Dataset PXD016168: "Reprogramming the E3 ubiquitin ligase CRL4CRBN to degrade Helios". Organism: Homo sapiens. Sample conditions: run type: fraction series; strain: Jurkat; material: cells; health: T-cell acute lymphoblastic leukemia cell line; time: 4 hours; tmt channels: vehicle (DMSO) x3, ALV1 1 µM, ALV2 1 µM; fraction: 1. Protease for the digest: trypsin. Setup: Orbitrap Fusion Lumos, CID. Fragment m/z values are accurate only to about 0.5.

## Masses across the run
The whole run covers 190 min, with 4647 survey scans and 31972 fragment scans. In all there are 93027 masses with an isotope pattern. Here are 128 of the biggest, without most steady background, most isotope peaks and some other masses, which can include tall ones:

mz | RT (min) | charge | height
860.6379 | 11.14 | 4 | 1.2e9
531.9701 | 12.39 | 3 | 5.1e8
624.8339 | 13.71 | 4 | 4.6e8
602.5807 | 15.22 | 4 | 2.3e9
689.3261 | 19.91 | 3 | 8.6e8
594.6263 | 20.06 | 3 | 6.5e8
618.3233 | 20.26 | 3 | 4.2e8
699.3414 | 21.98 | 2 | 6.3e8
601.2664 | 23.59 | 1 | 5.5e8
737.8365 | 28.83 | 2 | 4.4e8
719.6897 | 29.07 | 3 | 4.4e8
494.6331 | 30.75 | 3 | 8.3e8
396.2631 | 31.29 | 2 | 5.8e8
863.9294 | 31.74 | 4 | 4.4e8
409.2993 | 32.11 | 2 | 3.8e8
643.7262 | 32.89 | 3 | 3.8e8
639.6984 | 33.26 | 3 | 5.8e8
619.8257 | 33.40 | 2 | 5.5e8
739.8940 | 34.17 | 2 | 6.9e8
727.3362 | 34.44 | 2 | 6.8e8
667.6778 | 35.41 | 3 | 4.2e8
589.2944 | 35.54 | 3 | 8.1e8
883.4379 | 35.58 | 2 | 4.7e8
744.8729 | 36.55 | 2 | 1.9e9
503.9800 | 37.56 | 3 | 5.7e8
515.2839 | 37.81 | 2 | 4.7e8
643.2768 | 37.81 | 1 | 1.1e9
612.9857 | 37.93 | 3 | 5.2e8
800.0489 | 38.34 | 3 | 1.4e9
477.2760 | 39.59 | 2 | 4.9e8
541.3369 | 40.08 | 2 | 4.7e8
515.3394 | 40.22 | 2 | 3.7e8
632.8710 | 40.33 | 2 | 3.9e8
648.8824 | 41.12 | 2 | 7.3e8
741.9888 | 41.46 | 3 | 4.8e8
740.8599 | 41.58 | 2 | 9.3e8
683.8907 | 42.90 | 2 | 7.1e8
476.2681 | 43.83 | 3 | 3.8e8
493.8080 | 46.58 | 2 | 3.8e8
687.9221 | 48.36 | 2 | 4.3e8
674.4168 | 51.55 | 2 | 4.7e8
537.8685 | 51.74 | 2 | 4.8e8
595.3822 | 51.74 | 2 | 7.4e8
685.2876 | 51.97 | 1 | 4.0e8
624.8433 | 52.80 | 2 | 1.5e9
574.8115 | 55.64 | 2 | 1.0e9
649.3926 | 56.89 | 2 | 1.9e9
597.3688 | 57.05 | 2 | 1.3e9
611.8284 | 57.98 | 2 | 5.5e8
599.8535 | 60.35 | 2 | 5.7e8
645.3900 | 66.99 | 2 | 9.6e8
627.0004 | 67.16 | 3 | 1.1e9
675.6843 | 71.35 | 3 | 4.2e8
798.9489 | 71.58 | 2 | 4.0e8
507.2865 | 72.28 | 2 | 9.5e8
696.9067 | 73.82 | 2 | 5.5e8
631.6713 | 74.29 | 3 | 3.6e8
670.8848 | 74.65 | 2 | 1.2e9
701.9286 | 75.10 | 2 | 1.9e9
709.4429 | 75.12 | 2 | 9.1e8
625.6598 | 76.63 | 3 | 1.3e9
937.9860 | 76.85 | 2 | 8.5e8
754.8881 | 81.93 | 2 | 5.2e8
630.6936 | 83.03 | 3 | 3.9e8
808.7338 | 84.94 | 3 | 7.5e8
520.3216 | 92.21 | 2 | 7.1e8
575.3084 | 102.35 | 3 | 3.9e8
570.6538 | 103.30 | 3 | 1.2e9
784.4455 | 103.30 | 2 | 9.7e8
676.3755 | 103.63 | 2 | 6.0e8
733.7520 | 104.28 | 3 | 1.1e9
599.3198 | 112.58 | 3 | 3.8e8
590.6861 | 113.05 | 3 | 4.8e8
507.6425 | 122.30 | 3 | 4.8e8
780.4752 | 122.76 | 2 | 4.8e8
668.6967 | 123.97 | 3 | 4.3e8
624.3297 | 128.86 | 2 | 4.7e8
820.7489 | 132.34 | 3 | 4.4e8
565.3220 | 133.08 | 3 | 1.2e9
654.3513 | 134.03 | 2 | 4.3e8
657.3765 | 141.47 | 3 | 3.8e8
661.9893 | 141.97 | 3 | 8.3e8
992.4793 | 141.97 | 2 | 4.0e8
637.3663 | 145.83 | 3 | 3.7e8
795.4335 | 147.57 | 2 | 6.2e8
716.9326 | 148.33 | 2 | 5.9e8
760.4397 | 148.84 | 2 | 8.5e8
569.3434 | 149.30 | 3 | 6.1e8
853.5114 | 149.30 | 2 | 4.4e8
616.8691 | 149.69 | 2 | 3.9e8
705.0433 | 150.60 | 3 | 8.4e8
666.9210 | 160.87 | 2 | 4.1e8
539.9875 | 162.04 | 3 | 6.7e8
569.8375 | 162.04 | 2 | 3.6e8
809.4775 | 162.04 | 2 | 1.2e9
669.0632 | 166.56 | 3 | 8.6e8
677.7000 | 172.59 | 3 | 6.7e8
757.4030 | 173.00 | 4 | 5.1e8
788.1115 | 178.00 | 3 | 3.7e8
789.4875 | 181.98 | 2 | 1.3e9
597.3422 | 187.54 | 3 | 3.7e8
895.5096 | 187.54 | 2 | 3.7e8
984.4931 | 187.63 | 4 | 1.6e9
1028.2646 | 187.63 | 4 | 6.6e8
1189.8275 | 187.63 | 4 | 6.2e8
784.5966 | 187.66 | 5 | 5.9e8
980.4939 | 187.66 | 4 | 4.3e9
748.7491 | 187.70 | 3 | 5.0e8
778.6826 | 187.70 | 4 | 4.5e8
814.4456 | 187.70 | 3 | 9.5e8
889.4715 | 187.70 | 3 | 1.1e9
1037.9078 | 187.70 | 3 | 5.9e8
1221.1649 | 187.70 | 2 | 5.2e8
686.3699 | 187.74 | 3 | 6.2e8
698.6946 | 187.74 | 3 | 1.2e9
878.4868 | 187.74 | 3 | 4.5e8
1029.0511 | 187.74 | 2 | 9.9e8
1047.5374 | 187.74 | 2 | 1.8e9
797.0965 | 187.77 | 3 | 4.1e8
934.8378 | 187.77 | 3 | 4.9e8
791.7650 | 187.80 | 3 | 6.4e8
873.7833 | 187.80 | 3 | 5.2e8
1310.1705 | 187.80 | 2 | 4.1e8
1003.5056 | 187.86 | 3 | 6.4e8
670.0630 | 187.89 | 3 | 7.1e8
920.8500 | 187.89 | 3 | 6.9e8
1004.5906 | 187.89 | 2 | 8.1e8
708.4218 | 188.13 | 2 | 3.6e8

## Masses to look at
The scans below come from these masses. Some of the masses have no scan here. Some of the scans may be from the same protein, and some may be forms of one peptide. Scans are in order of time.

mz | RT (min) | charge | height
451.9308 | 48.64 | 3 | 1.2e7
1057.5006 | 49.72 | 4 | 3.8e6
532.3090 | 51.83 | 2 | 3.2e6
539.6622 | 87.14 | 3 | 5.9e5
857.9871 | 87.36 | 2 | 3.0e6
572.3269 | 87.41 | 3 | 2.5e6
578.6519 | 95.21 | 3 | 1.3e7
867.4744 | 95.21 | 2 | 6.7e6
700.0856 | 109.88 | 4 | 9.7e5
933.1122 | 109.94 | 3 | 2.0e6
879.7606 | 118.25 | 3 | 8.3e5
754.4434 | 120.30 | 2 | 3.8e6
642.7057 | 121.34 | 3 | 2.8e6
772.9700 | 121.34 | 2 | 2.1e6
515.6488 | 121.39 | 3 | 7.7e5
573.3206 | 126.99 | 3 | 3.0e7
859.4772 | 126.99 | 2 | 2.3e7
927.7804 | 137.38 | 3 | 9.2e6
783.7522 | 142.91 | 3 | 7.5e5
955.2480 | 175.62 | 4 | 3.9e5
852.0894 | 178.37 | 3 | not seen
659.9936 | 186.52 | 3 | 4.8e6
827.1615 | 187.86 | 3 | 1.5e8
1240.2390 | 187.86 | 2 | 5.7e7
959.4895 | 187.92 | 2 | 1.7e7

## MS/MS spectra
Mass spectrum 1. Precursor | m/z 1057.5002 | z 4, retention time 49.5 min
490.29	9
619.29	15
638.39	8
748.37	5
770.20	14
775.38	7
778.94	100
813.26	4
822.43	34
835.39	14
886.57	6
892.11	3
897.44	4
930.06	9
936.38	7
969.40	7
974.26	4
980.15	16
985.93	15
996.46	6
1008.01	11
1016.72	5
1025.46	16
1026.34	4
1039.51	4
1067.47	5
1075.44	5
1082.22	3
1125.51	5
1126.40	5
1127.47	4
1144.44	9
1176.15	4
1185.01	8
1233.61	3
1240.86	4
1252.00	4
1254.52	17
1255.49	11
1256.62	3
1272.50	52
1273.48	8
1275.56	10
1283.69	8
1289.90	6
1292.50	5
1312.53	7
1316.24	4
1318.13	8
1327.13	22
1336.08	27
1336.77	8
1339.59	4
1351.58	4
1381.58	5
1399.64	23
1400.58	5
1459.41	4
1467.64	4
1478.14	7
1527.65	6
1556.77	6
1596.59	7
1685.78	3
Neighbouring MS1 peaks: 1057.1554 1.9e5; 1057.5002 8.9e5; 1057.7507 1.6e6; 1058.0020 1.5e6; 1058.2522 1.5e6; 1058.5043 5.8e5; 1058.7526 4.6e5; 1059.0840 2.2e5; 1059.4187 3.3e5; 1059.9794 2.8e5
Peaks accounted for: y2 at 490.29, y3 at 619.29, y9^2 at 638.39, y4 at 748.37, y12^2 at 778.94, y13^2 at 822.43, y5 at 835.39, y14^2 at 886.57, y15^2 at 930.06, y6 at 936.38, b9-NH3 at 969.40, b10-H2O at 1025.46, b21-H2O^2 at 1125.51, b11-H2O at 1126.40, b11 at 1144.44, b22-H2O^2 at 1176.15, b22^2 at 1185.01, y21^2 at 1252.00, b12-H2O at 1254.52, b12 at 1272.50, b12 iso1 at 1273.48, y9 at 1275.56, b24-H2O^2 at 1283.69, b24^2 at 1292.50, y22^2 at 1316.24, b25-H2O^2 at 1327.13, b25^2 at 1336.08, b13-H2O at 1351.58, b28-H2O^2 at 1467.64, y25^2 at 1478.14, y12 at 1556.77, b15 at 1596.59
Best hit: NVQQDNSEAGTQPQVQTDAQQTSQSPPSPELTSEENK(+229.16) - 0.90

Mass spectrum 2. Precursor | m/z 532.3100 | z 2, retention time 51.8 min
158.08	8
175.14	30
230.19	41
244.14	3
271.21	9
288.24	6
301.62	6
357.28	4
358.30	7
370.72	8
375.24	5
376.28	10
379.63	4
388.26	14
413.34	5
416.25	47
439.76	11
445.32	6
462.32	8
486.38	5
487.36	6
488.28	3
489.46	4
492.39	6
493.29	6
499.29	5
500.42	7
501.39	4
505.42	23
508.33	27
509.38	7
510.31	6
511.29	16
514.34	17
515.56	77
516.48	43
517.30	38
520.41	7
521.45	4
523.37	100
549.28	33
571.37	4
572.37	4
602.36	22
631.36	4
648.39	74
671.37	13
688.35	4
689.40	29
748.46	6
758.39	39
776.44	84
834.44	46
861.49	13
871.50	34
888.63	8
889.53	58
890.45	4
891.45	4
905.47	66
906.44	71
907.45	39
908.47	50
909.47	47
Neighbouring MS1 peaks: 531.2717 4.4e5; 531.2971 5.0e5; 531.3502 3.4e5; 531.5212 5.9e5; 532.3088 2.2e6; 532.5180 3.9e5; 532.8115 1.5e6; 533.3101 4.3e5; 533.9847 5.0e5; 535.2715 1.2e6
Peaks accounted for: y1-NH3 at 158.08, y1 at 175.14, y2-NH3 at 271.21, y2 at 288.24, y3-H2O at 357.28, y3-NH3 at 358.30, y3 at 375.24, a1 at 388.26, b1 at 416.25, y4-NH3 at 445.32, y4 at 462.32, a2 at 487.36, precursor-H2O^2 at 523.37, y5 at 549.28, b3 at 602.36, y6-NH3 at 631.36, y6 at 648.39, b4-H2O at 671.37, b4 at 689.40, a5 at 748.46, b5-H2O at 758.39, b5 at 776.44, a6 at 861.49, b6-H2O at 871.50, b6 at 889.53, b6 iso1 at 890.45
Best hit: (+229.16)-WVSSSLR - 0.99

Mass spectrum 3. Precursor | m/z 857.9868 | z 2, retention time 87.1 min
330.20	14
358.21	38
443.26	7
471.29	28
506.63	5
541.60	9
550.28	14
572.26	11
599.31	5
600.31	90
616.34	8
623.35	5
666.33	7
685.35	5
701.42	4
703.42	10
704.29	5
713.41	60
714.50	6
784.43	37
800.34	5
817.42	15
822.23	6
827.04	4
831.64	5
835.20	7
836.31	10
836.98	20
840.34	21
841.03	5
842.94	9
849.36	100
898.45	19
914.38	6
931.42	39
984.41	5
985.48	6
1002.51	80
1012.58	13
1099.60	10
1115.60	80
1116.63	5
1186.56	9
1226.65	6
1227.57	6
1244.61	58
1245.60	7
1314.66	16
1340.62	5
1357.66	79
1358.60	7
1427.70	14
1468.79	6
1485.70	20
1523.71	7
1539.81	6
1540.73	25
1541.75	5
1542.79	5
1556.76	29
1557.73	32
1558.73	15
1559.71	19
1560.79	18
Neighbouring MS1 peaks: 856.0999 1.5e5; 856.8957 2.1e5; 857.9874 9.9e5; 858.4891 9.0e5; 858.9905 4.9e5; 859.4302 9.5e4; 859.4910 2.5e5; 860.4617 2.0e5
Peaks accounted for: a1 at 330.20, b1 at 358.21, a2 at 443.26, b2 at 471.29, a3 at 572.26, y5-NH3 at 599.31, b3 at 600.31, y5 at 616.34, y6 at 703.42, y6 iso1 at 704.29, b4 at 713.41, b4 iso1 at 714.50, b5 at 784.43, y7-NH3 at 800.34, y7 at 817.42, precursor-H2O^2 at 849.36, b6 at 898.45, y8-NH3 at 914.38, y8 at 931.42, y9-H2O at 984.41, y9-NH3 at 985.48, y9 at 1002.51, b7 at 1012.58, b8 at 1099.60, y10 at 1115.60, y10 iso1 at 1116.63, b9 at 1186.56, y11-H2O at 1226.65, y11 at 1244.61, y11 iso1 at 1245.60, b10 at 1314.66, y12-NH3 at 1340.62, y12 at 1357.66, y12 iso1 at 1358.60, b11 at 1427.70, b12-NH3 at 1523.71, b12 at 1540.73, b12 iso1 at 1541.75
Best hit: (+229.16)-QLEIANNSSQILR - 0.99

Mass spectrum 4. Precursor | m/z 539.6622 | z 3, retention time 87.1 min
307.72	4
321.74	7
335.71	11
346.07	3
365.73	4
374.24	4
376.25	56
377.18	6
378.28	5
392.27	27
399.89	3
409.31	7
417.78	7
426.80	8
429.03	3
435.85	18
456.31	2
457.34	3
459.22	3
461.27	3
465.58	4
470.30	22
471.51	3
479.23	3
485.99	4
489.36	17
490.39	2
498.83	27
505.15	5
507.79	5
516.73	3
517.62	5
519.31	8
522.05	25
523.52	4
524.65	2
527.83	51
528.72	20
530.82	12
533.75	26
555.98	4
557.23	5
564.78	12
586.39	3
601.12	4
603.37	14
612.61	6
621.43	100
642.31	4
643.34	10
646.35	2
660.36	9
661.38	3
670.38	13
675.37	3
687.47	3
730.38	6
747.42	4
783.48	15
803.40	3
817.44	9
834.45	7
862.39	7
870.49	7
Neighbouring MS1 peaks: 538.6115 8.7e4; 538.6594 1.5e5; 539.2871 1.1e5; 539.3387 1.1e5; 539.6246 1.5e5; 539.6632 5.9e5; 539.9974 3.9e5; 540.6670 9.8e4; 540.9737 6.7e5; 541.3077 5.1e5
Peaks accounted for: b4^2 at 335.71, y5^2 at 374.24, y1 at 376.25, y1 iso1 at 377.18, b5^2 at 392.27, y6^2 at 417.78, b6^2 at 435.85, b7-H2O^2 at 470.30, y2 at 489.36, y2 iso1 at 490.39, b8-H2O^2 at 498.83, y8^2 at 530.82, precursor-H2O^3 at 533.75, b3 at 557.23, b9^2 at 564.78, y3 at 603.37, b10^2 at 621.43, y4-NH3 at 643.34, y4 at 660.36, y4 iso1 at 661.38, b4 at 670.38, y5 at 747.42, b5 at 783.48, y6-NH3 at 817.44, y6 at 834.45, b6 at 870.49
Best hit: (+229.16)-AQQLLSSGNLK(+229.16) - 0.99

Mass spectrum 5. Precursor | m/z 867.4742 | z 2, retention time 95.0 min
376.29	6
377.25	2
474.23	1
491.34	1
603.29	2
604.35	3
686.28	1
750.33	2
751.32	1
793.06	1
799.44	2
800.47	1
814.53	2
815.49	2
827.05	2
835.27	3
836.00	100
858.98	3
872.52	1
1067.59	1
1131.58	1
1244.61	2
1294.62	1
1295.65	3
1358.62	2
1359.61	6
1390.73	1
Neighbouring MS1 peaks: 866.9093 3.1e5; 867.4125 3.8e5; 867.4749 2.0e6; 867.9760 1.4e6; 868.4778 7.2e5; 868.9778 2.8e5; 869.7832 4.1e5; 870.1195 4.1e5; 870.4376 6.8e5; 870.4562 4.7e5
Peaks accounted for: y1 at 376.29, y1 iso1 at 377.25, y2 at 491.34, b3 at 603.29, y3 at 604.35, b4 at 750.33, b4 iso1 at 751.32, y5 at 814.53, a5 at 835.27
Best hit: (+229.16)-DEEM(+15.99)IGPIIDK(+229.16) - 0.90

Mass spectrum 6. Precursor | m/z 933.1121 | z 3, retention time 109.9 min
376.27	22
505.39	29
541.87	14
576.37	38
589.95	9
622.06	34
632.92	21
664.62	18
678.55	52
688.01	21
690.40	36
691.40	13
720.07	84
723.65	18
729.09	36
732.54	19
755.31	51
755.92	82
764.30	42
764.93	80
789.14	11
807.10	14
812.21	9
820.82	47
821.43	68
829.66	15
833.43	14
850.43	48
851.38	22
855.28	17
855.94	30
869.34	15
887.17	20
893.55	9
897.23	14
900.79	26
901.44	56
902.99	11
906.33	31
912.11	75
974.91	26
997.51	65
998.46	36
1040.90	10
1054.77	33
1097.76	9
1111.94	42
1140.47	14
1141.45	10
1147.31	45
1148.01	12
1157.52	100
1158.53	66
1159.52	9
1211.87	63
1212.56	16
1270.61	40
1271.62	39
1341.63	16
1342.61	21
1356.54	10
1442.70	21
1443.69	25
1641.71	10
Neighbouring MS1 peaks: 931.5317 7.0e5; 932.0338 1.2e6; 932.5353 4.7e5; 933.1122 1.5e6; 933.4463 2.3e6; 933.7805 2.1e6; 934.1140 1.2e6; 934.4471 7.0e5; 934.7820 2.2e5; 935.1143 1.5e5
Peaks accounted for: y1 at 376.27, y2 at 505.39, b7^2 at 541.87, y3 at 576.37, b8^2 at 622.06, b9^2 at 678.55, y4 at 690.40, y4 iso1 at 691.40, b10-H2O^2 at 720.07, b10^2 at 729.09, b11-H2O^2 at 755.31, b11^2 at 764.30, b12^2 at 820.82, y5-NH3 at 833.43, y5 at 850.43, y5 iso1 at 851.38, b13^2 at 900.79, b14^2 at 974.91, y6 at 997.51, y6 iso1 at 998.46, b15^2 at 1054.77, y16^2 at 1097.76, b16^2 at 1111.94, y7-NH3 at 1140.47, y7-NH3 iso1 at 1141.45, b17^2 at 1147.31, y7 at 1157.52, y7 iso1 at 1158.53, b18^2 at 1211.87, y8 at 1270.61, y8 iso1 at 1271.62, y9 at 1341.63, y10 at 1442.70
Best hit: (+229.16)-INM(+15.99)PHEDC(+57.02)ITALC(+57.02)FC(+57.02)NAEK(+229.16) - 0.99

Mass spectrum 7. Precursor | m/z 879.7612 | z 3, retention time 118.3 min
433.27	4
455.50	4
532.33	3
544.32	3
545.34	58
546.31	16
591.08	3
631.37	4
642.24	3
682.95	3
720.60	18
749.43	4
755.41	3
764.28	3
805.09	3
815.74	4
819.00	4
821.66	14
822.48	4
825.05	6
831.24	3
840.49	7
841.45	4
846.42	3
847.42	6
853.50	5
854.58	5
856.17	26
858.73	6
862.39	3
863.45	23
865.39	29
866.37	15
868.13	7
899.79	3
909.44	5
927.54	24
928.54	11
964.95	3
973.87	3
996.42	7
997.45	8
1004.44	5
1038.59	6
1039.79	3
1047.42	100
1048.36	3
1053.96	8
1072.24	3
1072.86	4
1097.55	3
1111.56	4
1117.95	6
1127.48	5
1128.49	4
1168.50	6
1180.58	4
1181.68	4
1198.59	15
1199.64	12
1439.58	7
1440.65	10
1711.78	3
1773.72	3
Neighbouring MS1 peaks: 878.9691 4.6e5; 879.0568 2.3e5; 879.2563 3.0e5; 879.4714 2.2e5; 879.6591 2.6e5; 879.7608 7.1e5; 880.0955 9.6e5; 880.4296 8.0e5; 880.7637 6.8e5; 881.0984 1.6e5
Peaks accounted for: y7^2 at 433.27, y4 at 532.33, b3 at 545.34, b3 iso1 at 546.31, y5 at 631.37, b4 at 642.24, b12-H2O^2 at 682.95, y12^2 at 720.60, b14^2 at 821.66, b6 at 840.49, b6 iso1 at 841.45, y15^2 at 856.17, y7 at 865.39, y7 iso1 at 866.37, b7-H2O at 909.44, b7 at 927.54, b7 iso1 at 928.54, y8 at 996.42, y19^2 at 1047.42, b18^2 at 1053.96, b9 at 1111.56, y9 at 1127.48, y9 iso1 at 1128.49, b10-H2O at 1180.58, b10 at 1198.59, b10 iso1 at 1199.64, y12 at 1439.58
Best hit: (+229.16)-LSDPPTSPSSPSQMMPHVQTHF - 0.99

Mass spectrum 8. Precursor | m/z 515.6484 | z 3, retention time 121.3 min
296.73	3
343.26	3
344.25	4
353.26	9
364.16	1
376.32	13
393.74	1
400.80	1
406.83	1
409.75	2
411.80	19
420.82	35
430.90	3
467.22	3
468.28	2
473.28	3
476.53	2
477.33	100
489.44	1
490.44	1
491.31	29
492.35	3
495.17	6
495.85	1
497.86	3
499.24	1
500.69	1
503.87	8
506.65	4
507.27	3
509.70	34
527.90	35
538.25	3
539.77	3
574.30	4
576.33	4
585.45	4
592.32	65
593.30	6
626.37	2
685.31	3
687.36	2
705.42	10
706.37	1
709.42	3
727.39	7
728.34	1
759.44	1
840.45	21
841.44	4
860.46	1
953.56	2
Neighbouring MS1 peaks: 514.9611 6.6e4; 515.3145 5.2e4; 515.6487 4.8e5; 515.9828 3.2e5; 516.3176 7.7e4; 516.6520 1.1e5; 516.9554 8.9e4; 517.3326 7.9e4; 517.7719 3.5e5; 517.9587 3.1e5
Peaks accounted for: y3^2 at 296.73, b1 at 343.26, y4^2 at 353.26, y1 at 376.32, y5^2 at 409.75, b6-H2O^2 at 411.80, b6^2 at 420.82, y2-H2O at 473.28, b7^2 at 477.33, y2 at 491.31, y2 iso1 at 492.35, precursor-H2O^3 at 509.70, b8^2 at 527.90, y3-H2O at 574.30, b9-H2O^2 at 576.33, b9^2 at 585.45, y3 at 592.32, y3 iso1 at 593.30, b4 at 626.37, y4-H2O at 687.36, y4 at 705.42, y4 iso1 at 706.37, b5-H2O at 709.42, b5 at 727.39, b5 iso1 at 728.34, b6 at 840.45, b6 iso1 at 841.44, b7 at 953.56
Best hit: (+229.16)-LPGETLITDK(+229.16) - 0.99

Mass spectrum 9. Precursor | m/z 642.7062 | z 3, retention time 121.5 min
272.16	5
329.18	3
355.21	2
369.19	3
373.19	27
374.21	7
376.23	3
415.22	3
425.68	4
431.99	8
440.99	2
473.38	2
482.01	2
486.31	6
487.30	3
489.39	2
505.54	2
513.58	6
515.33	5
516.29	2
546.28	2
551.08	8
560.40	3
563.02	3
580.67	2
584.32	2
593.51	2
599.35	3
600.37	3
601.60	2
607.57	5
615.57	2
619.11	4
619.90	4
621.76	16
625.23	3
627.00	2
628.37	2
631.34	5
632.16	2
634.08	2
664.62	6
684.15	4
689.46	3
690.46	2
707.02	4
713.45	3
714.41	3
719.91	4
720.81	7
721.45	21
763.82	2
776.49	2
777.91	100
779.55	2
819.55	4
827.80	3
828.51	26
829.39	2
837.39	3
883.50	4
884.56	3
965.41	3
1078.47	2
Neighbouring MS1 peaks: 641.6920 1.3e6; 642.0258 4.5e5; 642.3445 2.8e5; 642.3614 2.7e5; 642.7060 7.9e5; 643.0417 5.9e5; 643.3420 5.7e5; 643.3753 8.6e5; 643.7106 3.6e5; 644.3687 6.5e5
Peaks accounted for: y2 at 272.16, y3 at 373.19, y3 iso1 at 374.21, b6-H2O^2 at 431.99, y4 at 486.31, b8^2 at 551.08, y5 at 599.35, b9^2 at 607.57, y6 at 713.45, b12^2 at 777.91, y8 at 883.50
Best hit: (+229.16)-HVLEATYGINIITPR - 0.99

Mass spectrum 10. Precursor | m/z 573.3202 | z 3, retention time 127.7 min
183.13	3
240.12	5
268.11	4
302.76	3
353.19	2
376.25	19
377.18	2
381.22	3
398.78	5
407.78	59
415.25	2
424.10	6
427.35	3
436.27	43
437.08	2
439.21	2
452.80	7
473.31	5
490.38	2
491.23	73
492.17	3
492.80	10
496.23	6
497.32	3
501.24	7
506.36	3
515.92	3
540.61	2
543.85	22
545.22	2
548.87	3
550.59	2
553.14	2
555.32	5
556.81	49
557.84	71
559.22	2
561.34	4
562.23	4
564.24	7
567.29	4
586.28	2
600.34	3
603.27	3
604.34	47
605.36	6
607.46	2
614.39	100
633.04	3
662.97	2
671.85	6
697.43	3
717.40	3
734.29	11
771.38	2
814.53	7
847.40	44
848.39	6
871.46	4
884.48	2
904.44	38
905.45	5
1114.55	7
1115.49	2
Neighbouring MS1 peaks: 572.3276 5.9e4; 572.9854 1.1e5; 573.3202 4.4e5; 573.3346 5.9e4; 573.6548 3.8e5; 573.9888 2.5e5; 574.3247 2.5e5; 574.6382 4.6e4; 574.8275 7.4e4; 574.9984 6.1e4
Against scan 5, this peptide measures about 16.00 Da lighter. Recurring here: scan 5's b3, y1, y2, y3 and y5. Shifted by that mass: that scan's b4 to 734.29.
Peaks accounted for: y1 at 376.25, y1 iso1 at 377.18, y5^2 at 407.78, y6^2 at 436.27, b6^2 at 452.80, y2-H2O at 473.31, y2 at 491.23, y2 iso1 at 492.17, y7^2 at 492.80, b7^2 at 501.24, b8^2 at 557.84, b3 at 603.27, y3 at 604.34, b9^2 at 614.39, b10^2 at 671.85, y4 at 717.40, b4 at 734.29, y5 at 814.53, b5 at 847.40, b5 iso1 at 848.39, y6 at 871.46, b6 at 904.44, b6 iso1 at 905.45, b8 at 1114.55, b8 iso1 at 1115.49
Best hit: (+229.16)-DEEMIGPIIDK(+229.16) - 0.99

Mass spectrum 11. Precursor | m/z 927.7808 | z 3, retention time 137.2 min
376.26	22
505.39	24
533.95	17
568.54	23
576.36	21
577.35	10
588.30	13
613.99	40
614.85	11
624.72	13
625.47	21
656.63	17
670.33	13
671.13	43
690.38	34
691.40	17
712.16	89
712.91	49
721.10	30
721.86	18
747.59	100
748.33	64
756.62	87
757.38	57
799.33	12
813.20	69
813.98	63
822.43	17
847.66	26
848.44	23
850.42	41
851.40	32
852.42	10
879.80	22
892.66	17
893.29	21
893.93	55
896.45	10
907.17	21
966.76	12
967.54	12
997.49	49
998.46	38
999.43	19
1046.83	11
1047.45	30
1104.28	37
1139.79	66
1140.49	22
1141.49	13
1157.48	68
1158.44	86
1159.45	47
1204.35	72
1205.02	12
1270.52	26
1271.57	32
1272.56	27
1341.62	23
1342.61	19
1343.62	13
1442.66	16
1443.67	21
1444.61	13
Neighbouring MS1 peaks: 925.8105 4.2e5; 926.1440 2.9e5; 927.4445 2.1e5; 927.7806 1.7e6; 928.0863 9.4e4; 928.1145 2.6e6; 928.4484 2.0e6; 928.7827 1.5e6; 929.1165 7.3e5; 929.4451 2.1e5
Relative to scan 6, the neutral mass is about 15.99 Da lighter. Shared peaks include scan 6's y3, y4, y5, y6, y7, y8, y9 and y10. Shifted by that mass, divided by the ion's charge: that scan's b7^2 to 533.95, b8^2 to 613.99, b9^2 to 670.33, b10^2 to 721.10, b11^2 to 756.62.
Peaks accounted for: y1 at 376.26, y2 at 505.39, b7^2 at 533.95, y3 at 576.36, y3 iso1 at 577.35, b3 at 588.30, b8^2 at 613.99, b9^2 at 670.33, y9^2 at 671.13, y4 at 690.38, y4 iso1 at 691.40, b10^2 at 721.10, b11-H2O^2 at 747.59, b11^2 at 756.62, b12^2 at 813.20, b5 at 822.43, y5 at 850.42, b13^2 at 893.29, b14^2 at 966.76, y6 at 997.49, y6 iso1 at 998.46, b15^2 at 1046.83, y7-NH3 at 1140.49, y7-NH3 iso1 at 1141.49, y7 at 1157.48, y8 at 1270.52, y9 at 1341.62, y9 iso1 at 1342.61, y10 at 1442.66
Best hit: (+229.16)-INMPHEDC(+57.02)ITALC(+57.02)FC(+57.02)NAEK(+229.16) - 0.99

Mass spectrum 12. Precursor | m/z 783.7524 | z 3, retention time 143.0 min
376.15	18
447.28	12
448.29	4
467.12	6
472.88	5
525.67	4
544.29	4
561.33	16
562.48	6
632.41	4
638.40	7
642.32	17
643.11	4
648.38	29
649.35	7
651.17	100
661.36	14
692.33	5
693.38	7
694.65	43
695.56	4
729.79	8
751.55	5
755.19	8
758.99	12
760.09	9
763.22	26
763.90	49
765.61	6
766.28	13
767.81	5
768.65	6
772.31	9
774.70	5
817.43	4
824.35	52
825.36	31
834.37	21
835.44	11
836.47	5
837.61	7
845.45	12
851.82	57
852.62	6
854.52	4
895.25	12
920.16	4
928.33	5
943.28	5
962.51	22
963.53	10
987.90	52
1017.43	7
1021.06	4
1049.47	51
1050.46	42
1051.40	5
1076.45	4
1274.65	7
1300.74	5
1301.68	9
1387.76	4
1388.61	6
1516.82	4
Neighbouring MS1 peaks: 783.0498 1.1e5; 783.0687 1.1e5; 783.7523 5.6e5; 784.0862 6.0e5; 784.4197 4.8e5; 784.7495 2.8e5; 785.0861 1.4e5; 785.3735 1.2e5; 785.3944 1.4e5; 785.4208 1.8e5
Peaks accounted for: y1 at 376.15, y2 at 447.28, y2 iso1 at 448.29, y3-NH3 at 544.29, y3 at 561.33, y3 iso1 at 562.48, y9-NH3^2 or y9-H2O^2 at 642.32, y4 at 648.38, y4 iso1 at 649.35, y9^2 at 651.17, b4 at 661.36, b10^2 at 694.65, y11^2 at 763.90, y5-NH3 at 817.43, b5 at 824.35, b5 iso1 at 825.36, y5 at 834.37, y5 iso1 at 835.44, y12^2 at 845.45, b12^2 at 851.82, b13^2 at 895.25, y6 at 962.51, y6 iso1 at 963.53, b15^2 at 987.90, b7 at 1049.47, b7 iso1 at 1050.46, b9 at 1274.65, y9 at 1300.74, b10 at 1387.76
Best hit: (+229.16)-STGWYPQPQIQWSNAK(+229.16) - 0.99

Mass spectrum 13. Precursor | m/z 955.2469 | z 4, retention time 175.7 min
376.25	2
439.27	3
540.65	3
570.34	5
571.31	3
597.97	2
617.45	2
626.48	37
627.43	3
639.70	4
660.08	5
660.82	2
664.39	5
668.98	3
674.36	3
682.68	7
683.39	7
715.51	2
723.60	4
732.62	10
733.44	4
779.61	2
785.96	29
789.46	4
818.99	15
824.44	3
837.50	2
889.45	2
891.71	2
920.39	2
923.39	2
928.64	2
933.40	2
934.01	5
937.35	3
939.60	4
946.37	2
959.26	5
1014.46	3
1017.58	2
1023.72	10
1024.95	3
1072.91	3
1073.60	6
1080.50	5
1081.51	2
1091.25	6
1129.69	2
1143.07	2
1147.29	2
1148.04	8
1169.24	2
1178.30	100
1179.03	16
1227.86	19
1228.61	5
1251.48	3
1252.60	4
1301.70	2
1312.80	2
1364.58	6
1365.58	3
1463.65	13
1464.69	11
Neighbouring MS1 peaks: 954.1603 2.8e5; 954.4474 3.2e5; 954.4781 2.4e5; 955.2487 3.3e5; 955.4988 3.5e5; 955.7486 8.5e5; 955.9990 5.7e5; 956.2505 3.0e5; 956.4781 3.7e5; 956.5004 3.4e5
Peaks accounted for: -
Best hit: unknown

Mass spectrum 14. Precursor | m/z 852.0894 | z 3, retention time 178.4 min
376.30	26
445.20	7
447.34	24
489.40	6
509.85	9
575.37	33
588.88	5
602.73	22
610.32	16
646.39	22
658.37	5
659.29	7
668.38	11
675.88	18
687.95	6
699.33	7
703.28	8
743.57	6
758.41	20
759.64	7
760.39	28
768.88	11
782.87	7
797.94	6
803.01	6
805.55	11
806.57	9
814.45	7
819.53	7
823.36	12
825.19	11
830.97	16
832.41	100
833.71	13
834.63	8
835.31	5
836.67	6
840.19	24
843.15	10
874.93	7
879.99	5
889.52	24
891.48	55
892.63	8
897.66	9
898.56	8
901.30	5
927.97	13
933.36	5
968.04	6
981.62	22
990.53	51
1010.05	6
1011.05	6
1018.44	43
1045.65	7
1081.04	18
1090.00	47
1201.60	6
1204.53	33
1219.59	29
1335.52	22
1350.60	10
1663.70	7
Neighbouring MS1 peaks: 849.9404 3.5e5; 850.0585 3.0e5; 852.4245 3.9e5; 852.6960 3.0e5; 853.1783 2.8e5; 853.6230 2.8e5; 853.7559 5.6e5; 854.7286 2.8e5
Peaks accounted for: y1 at 376.30, y2 at 447.34, b7^2 at 509.85, y3 at 575.37, b8^2 at 602.73, y9^2 at 610.32, y4 at 646.39, b4 at 659.29, b9^2 at 668.38, y10^2 at 675.88, b5 at 758.41, y5 at 760.39, y11^2 at 768.88, b11^2 at 782.87, b12-H2O^2 at 823.36, b12^2 at 832.41, y12^2 at 833.71, b6 at 889.52, y6 at 891.48, y6 iso1 at 892.63, b15-H2O^2 at 981.62, y7 at 990.53, b7 at 1018.44, b16-H2O^2 at 1045.65, b17-H2O^2 at 1081.04, b17^2 at 1090.00, b8 at 1204.53, y9 at 1219.59, b9 at 1335.52, y10 at 1350.60, b12 at 1663.70
Best hit: (+229.16)-SVNEVMEWMNN(+0.98)VMNAQAK(+229.16) - 0.65; or (+229.16)-SVNEVMEWMN(+0.98)NVMNAQAK(+229.16) - 0.35

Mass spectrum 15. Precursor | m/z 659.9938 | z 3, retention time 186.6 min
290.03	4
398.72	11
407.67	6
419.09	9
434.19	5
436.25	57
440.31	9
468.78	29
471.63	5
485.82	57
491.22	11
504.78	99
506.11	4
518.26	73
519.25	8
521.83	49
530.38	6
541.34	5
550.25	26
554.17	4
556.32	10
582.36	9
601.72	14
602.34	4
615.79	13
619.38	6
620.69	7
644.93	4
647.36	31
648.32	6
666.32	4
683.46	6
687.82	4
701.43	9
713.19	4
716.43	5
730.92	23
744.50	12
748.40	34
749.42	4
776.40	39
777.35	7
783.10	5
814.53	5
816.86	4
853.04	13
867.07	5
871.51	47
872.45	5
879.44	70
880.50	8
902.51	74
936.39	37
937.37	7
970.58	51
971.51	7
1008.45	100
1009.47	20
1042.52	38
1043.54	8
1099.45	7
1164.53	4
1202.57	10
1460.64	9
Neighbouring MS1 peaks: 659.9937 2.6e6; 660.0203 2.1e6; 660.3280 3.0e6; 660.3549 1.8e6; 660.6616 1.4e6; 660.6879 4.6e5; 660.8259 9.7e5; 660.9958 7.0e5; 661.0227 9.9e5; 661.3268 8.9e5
Peaks accounted for: b5^2 at 440.31, y7^2 at 468.78, y4 at 518.26, y4 iso1 at 519.25, b6^2 at 521.83, y8-H2O^2 at 541.34, y8^2 at 550.25, b7^2 at 601.72, y9^2 at 615.79, b3 at 619.38, y5 at 647.36, y5 iso1 at 648.32, b8^2 at 666.32, b9^2 at 730.92, b4 at 748.40, b4 iso1 at 749.42, y6 at 776.40, y6 iso1 at 777.35, b11^2 at 853.04, b5 at 879.44, b5 iso1 at 880.50, b12^2 at 902.51, y7 at 936.39, y7 iso1 at 937.37, b6 at 1042.52, b6 iso1 at 1043.54, y8 at 1099.45, b7 at 1202.57, b9 at 1460.64
Best hit: (+229.16)-YILEMYC(+57.02)EEPFVR - 0.99

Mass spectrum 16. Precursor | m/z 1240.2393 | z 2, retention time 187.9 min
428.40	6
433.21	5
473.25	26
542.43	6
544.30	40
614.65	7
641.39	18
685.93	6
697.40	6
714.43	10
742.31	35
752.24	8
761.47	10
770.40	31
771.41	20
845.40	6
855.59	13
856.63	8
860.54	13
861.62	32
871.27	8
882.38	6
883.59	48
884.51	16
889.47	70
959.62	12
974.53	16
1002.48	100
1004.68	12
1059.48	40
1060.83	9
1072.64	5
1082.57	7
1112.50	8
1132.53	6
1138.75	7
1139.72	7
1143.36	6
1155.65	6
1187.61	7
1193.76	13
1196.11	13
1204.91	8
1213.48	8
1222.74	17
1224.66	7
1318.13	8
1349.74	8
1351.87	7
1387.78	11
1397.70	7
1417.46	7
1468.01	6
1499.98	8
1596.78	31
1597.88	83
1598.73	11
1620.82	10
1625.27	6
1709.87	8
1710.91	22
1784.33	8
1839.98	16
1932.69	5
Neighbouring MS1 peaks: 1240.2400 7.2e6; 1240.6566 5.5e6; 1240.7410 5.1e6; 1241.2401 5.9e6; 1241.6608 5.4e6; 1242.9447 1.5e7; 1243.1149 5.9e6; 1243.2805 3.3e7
Peaks accounted for: b2 at 428.40, y2 at 433.21, b3 at 542.43, b4 at 641.39, b5 at 770.40, b5 iso1 at 771.41, a6 or y13^2 at 855.59, y5 at 860.54, b6 at 883.59, b6 iso1 at 884.51, y6 at 959.62, y7 at 1072.64, b9 at 1222.74, y11 at 1499.98, y12 at 1596.78, y13 at 1709.87
Best hit: (+229.16)-VVNVELPIEANLVWQLGK(+229.16) - 0.99

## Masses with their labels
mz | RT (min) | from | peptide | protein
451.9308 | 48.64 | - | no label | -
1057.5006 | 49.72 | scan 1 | NVQQDNSEAGTQPQVQTDAQQTSQSPPSPELTSEENK(+229.16) | HSPH1
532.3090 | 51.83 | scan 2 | (+229.16)-WVSSSLR | BTN3A2 (or a close relative)
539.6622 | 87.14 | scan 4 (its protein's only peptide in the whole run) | (+229.16)-AQQLLSSGNLK(+229.16) | KDM5B (rests on one peptide)
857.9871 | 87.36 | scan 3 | (+229.16)-QLEIANNSSQILR | IFT122
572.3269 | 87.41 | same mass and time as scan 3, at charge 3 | (+229.16)-QLEIANNSSQILR | IFT122
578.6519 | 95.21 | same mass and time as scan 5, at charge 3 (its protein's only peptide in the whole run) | (+229.16)-DEEM(+15.99)IGPIIDK(+229.16) | OLA1 (rests on one peptide)
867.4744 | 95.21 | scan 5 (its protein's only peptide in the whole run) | (+229.16)-DEEM(+15.99)IGPIIDK(+229.16) | OLA1 (rests on one peptide)
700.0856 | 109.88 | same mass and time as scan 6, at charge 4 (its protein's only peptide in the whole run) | (+229.16)-INM(+15.99)PHEDC(+57.02)ITALC(+57.02)FC(+57.02)NAEK(+229.16) | WDR75 (rests on one peptide)
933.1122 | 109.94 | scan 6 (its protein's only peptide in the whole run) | (+229.16)-INM(+15.99)PHEDC(+57.02)ITALC(+57.02)FC(+57.02)NAEK(+229.16) | WDR75 (rests on one peptide)
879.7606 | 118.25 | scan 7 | (+229.16)-LSDPPTSPSSPSQMMPHVQTHF | MTM1
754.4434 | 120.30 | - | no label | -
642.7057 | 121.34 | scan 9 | (+229.16)-HVLEATYGINIITPR | LSG1
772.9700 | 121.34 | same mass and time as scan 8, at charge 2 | (+229.16)-LPGETLITDK(+229.16) | MTM1
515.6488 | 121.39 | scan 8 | (+229.16)-LPGETLITDK(+229.16) | MTM1
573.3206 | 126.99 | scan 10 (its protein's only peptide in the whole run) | (+229.16)-DEEMIGPIIDK(+229.16) | OLA1 (rests on one peptide)
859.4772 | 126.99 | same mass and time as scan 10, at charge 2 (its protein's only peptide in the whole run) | (+229.16)-DEEMIGPIIDK(+229.16) | OLA1 (rests on one peptide)
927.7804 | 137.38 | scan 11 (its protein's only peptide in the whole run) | (+229.16)-INMPHEDC(+57.02)ITALC(+57.02)FC(+57.02)NAEK(+229.16) | WDR75 (rests on one peptide)
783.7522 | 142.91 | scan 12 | (+229.16)-STGWYPQPQIQWSNAK(+229.16) | BTN3A2
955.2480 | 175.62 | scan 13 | no label | -
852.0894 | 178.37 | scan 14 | (+229.16)-SVNEVMEWMNN(+0.98)VMNAQAK(+229.16) (site uncertain) | HSPH1
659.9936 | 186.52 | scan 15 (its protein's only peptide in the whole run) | (+229.16)-YILEMYC(+57.02)EEPFVR | PUS1 (rests on one peptide)
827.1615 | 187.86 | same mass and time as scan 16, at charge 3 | (+229.16)-VVNVELPIEANLVWQLGK(+229.16) | HSPH1
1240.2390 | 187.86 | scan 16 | (+229.16)-VVNVELPIEANLVWQLGK(+229.16) | HSPH1
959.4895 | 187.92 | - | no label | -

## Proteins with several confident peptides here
- Scans 1, 14 and 16: 3 peptides of Heat shock protein 105 kDa (HSPH1, Q92598). These scans cover residues 530-566, 591-608 and 754-771 of its 858 residues.
- Scans 2 and 12: 2 peptides of Butyrophilin subfamily 3 member A2 (BTN3A2, P78410). These scans cover residues 67-73 and 168-183 of its 334 residues. 1 of the peptides could also come from a close relative.
- Scans 7 and 8: 2 peptides of Myotubularin (MTM1, Q13496). These scans cover residues 38-47 and 582-603 of its 603 residues.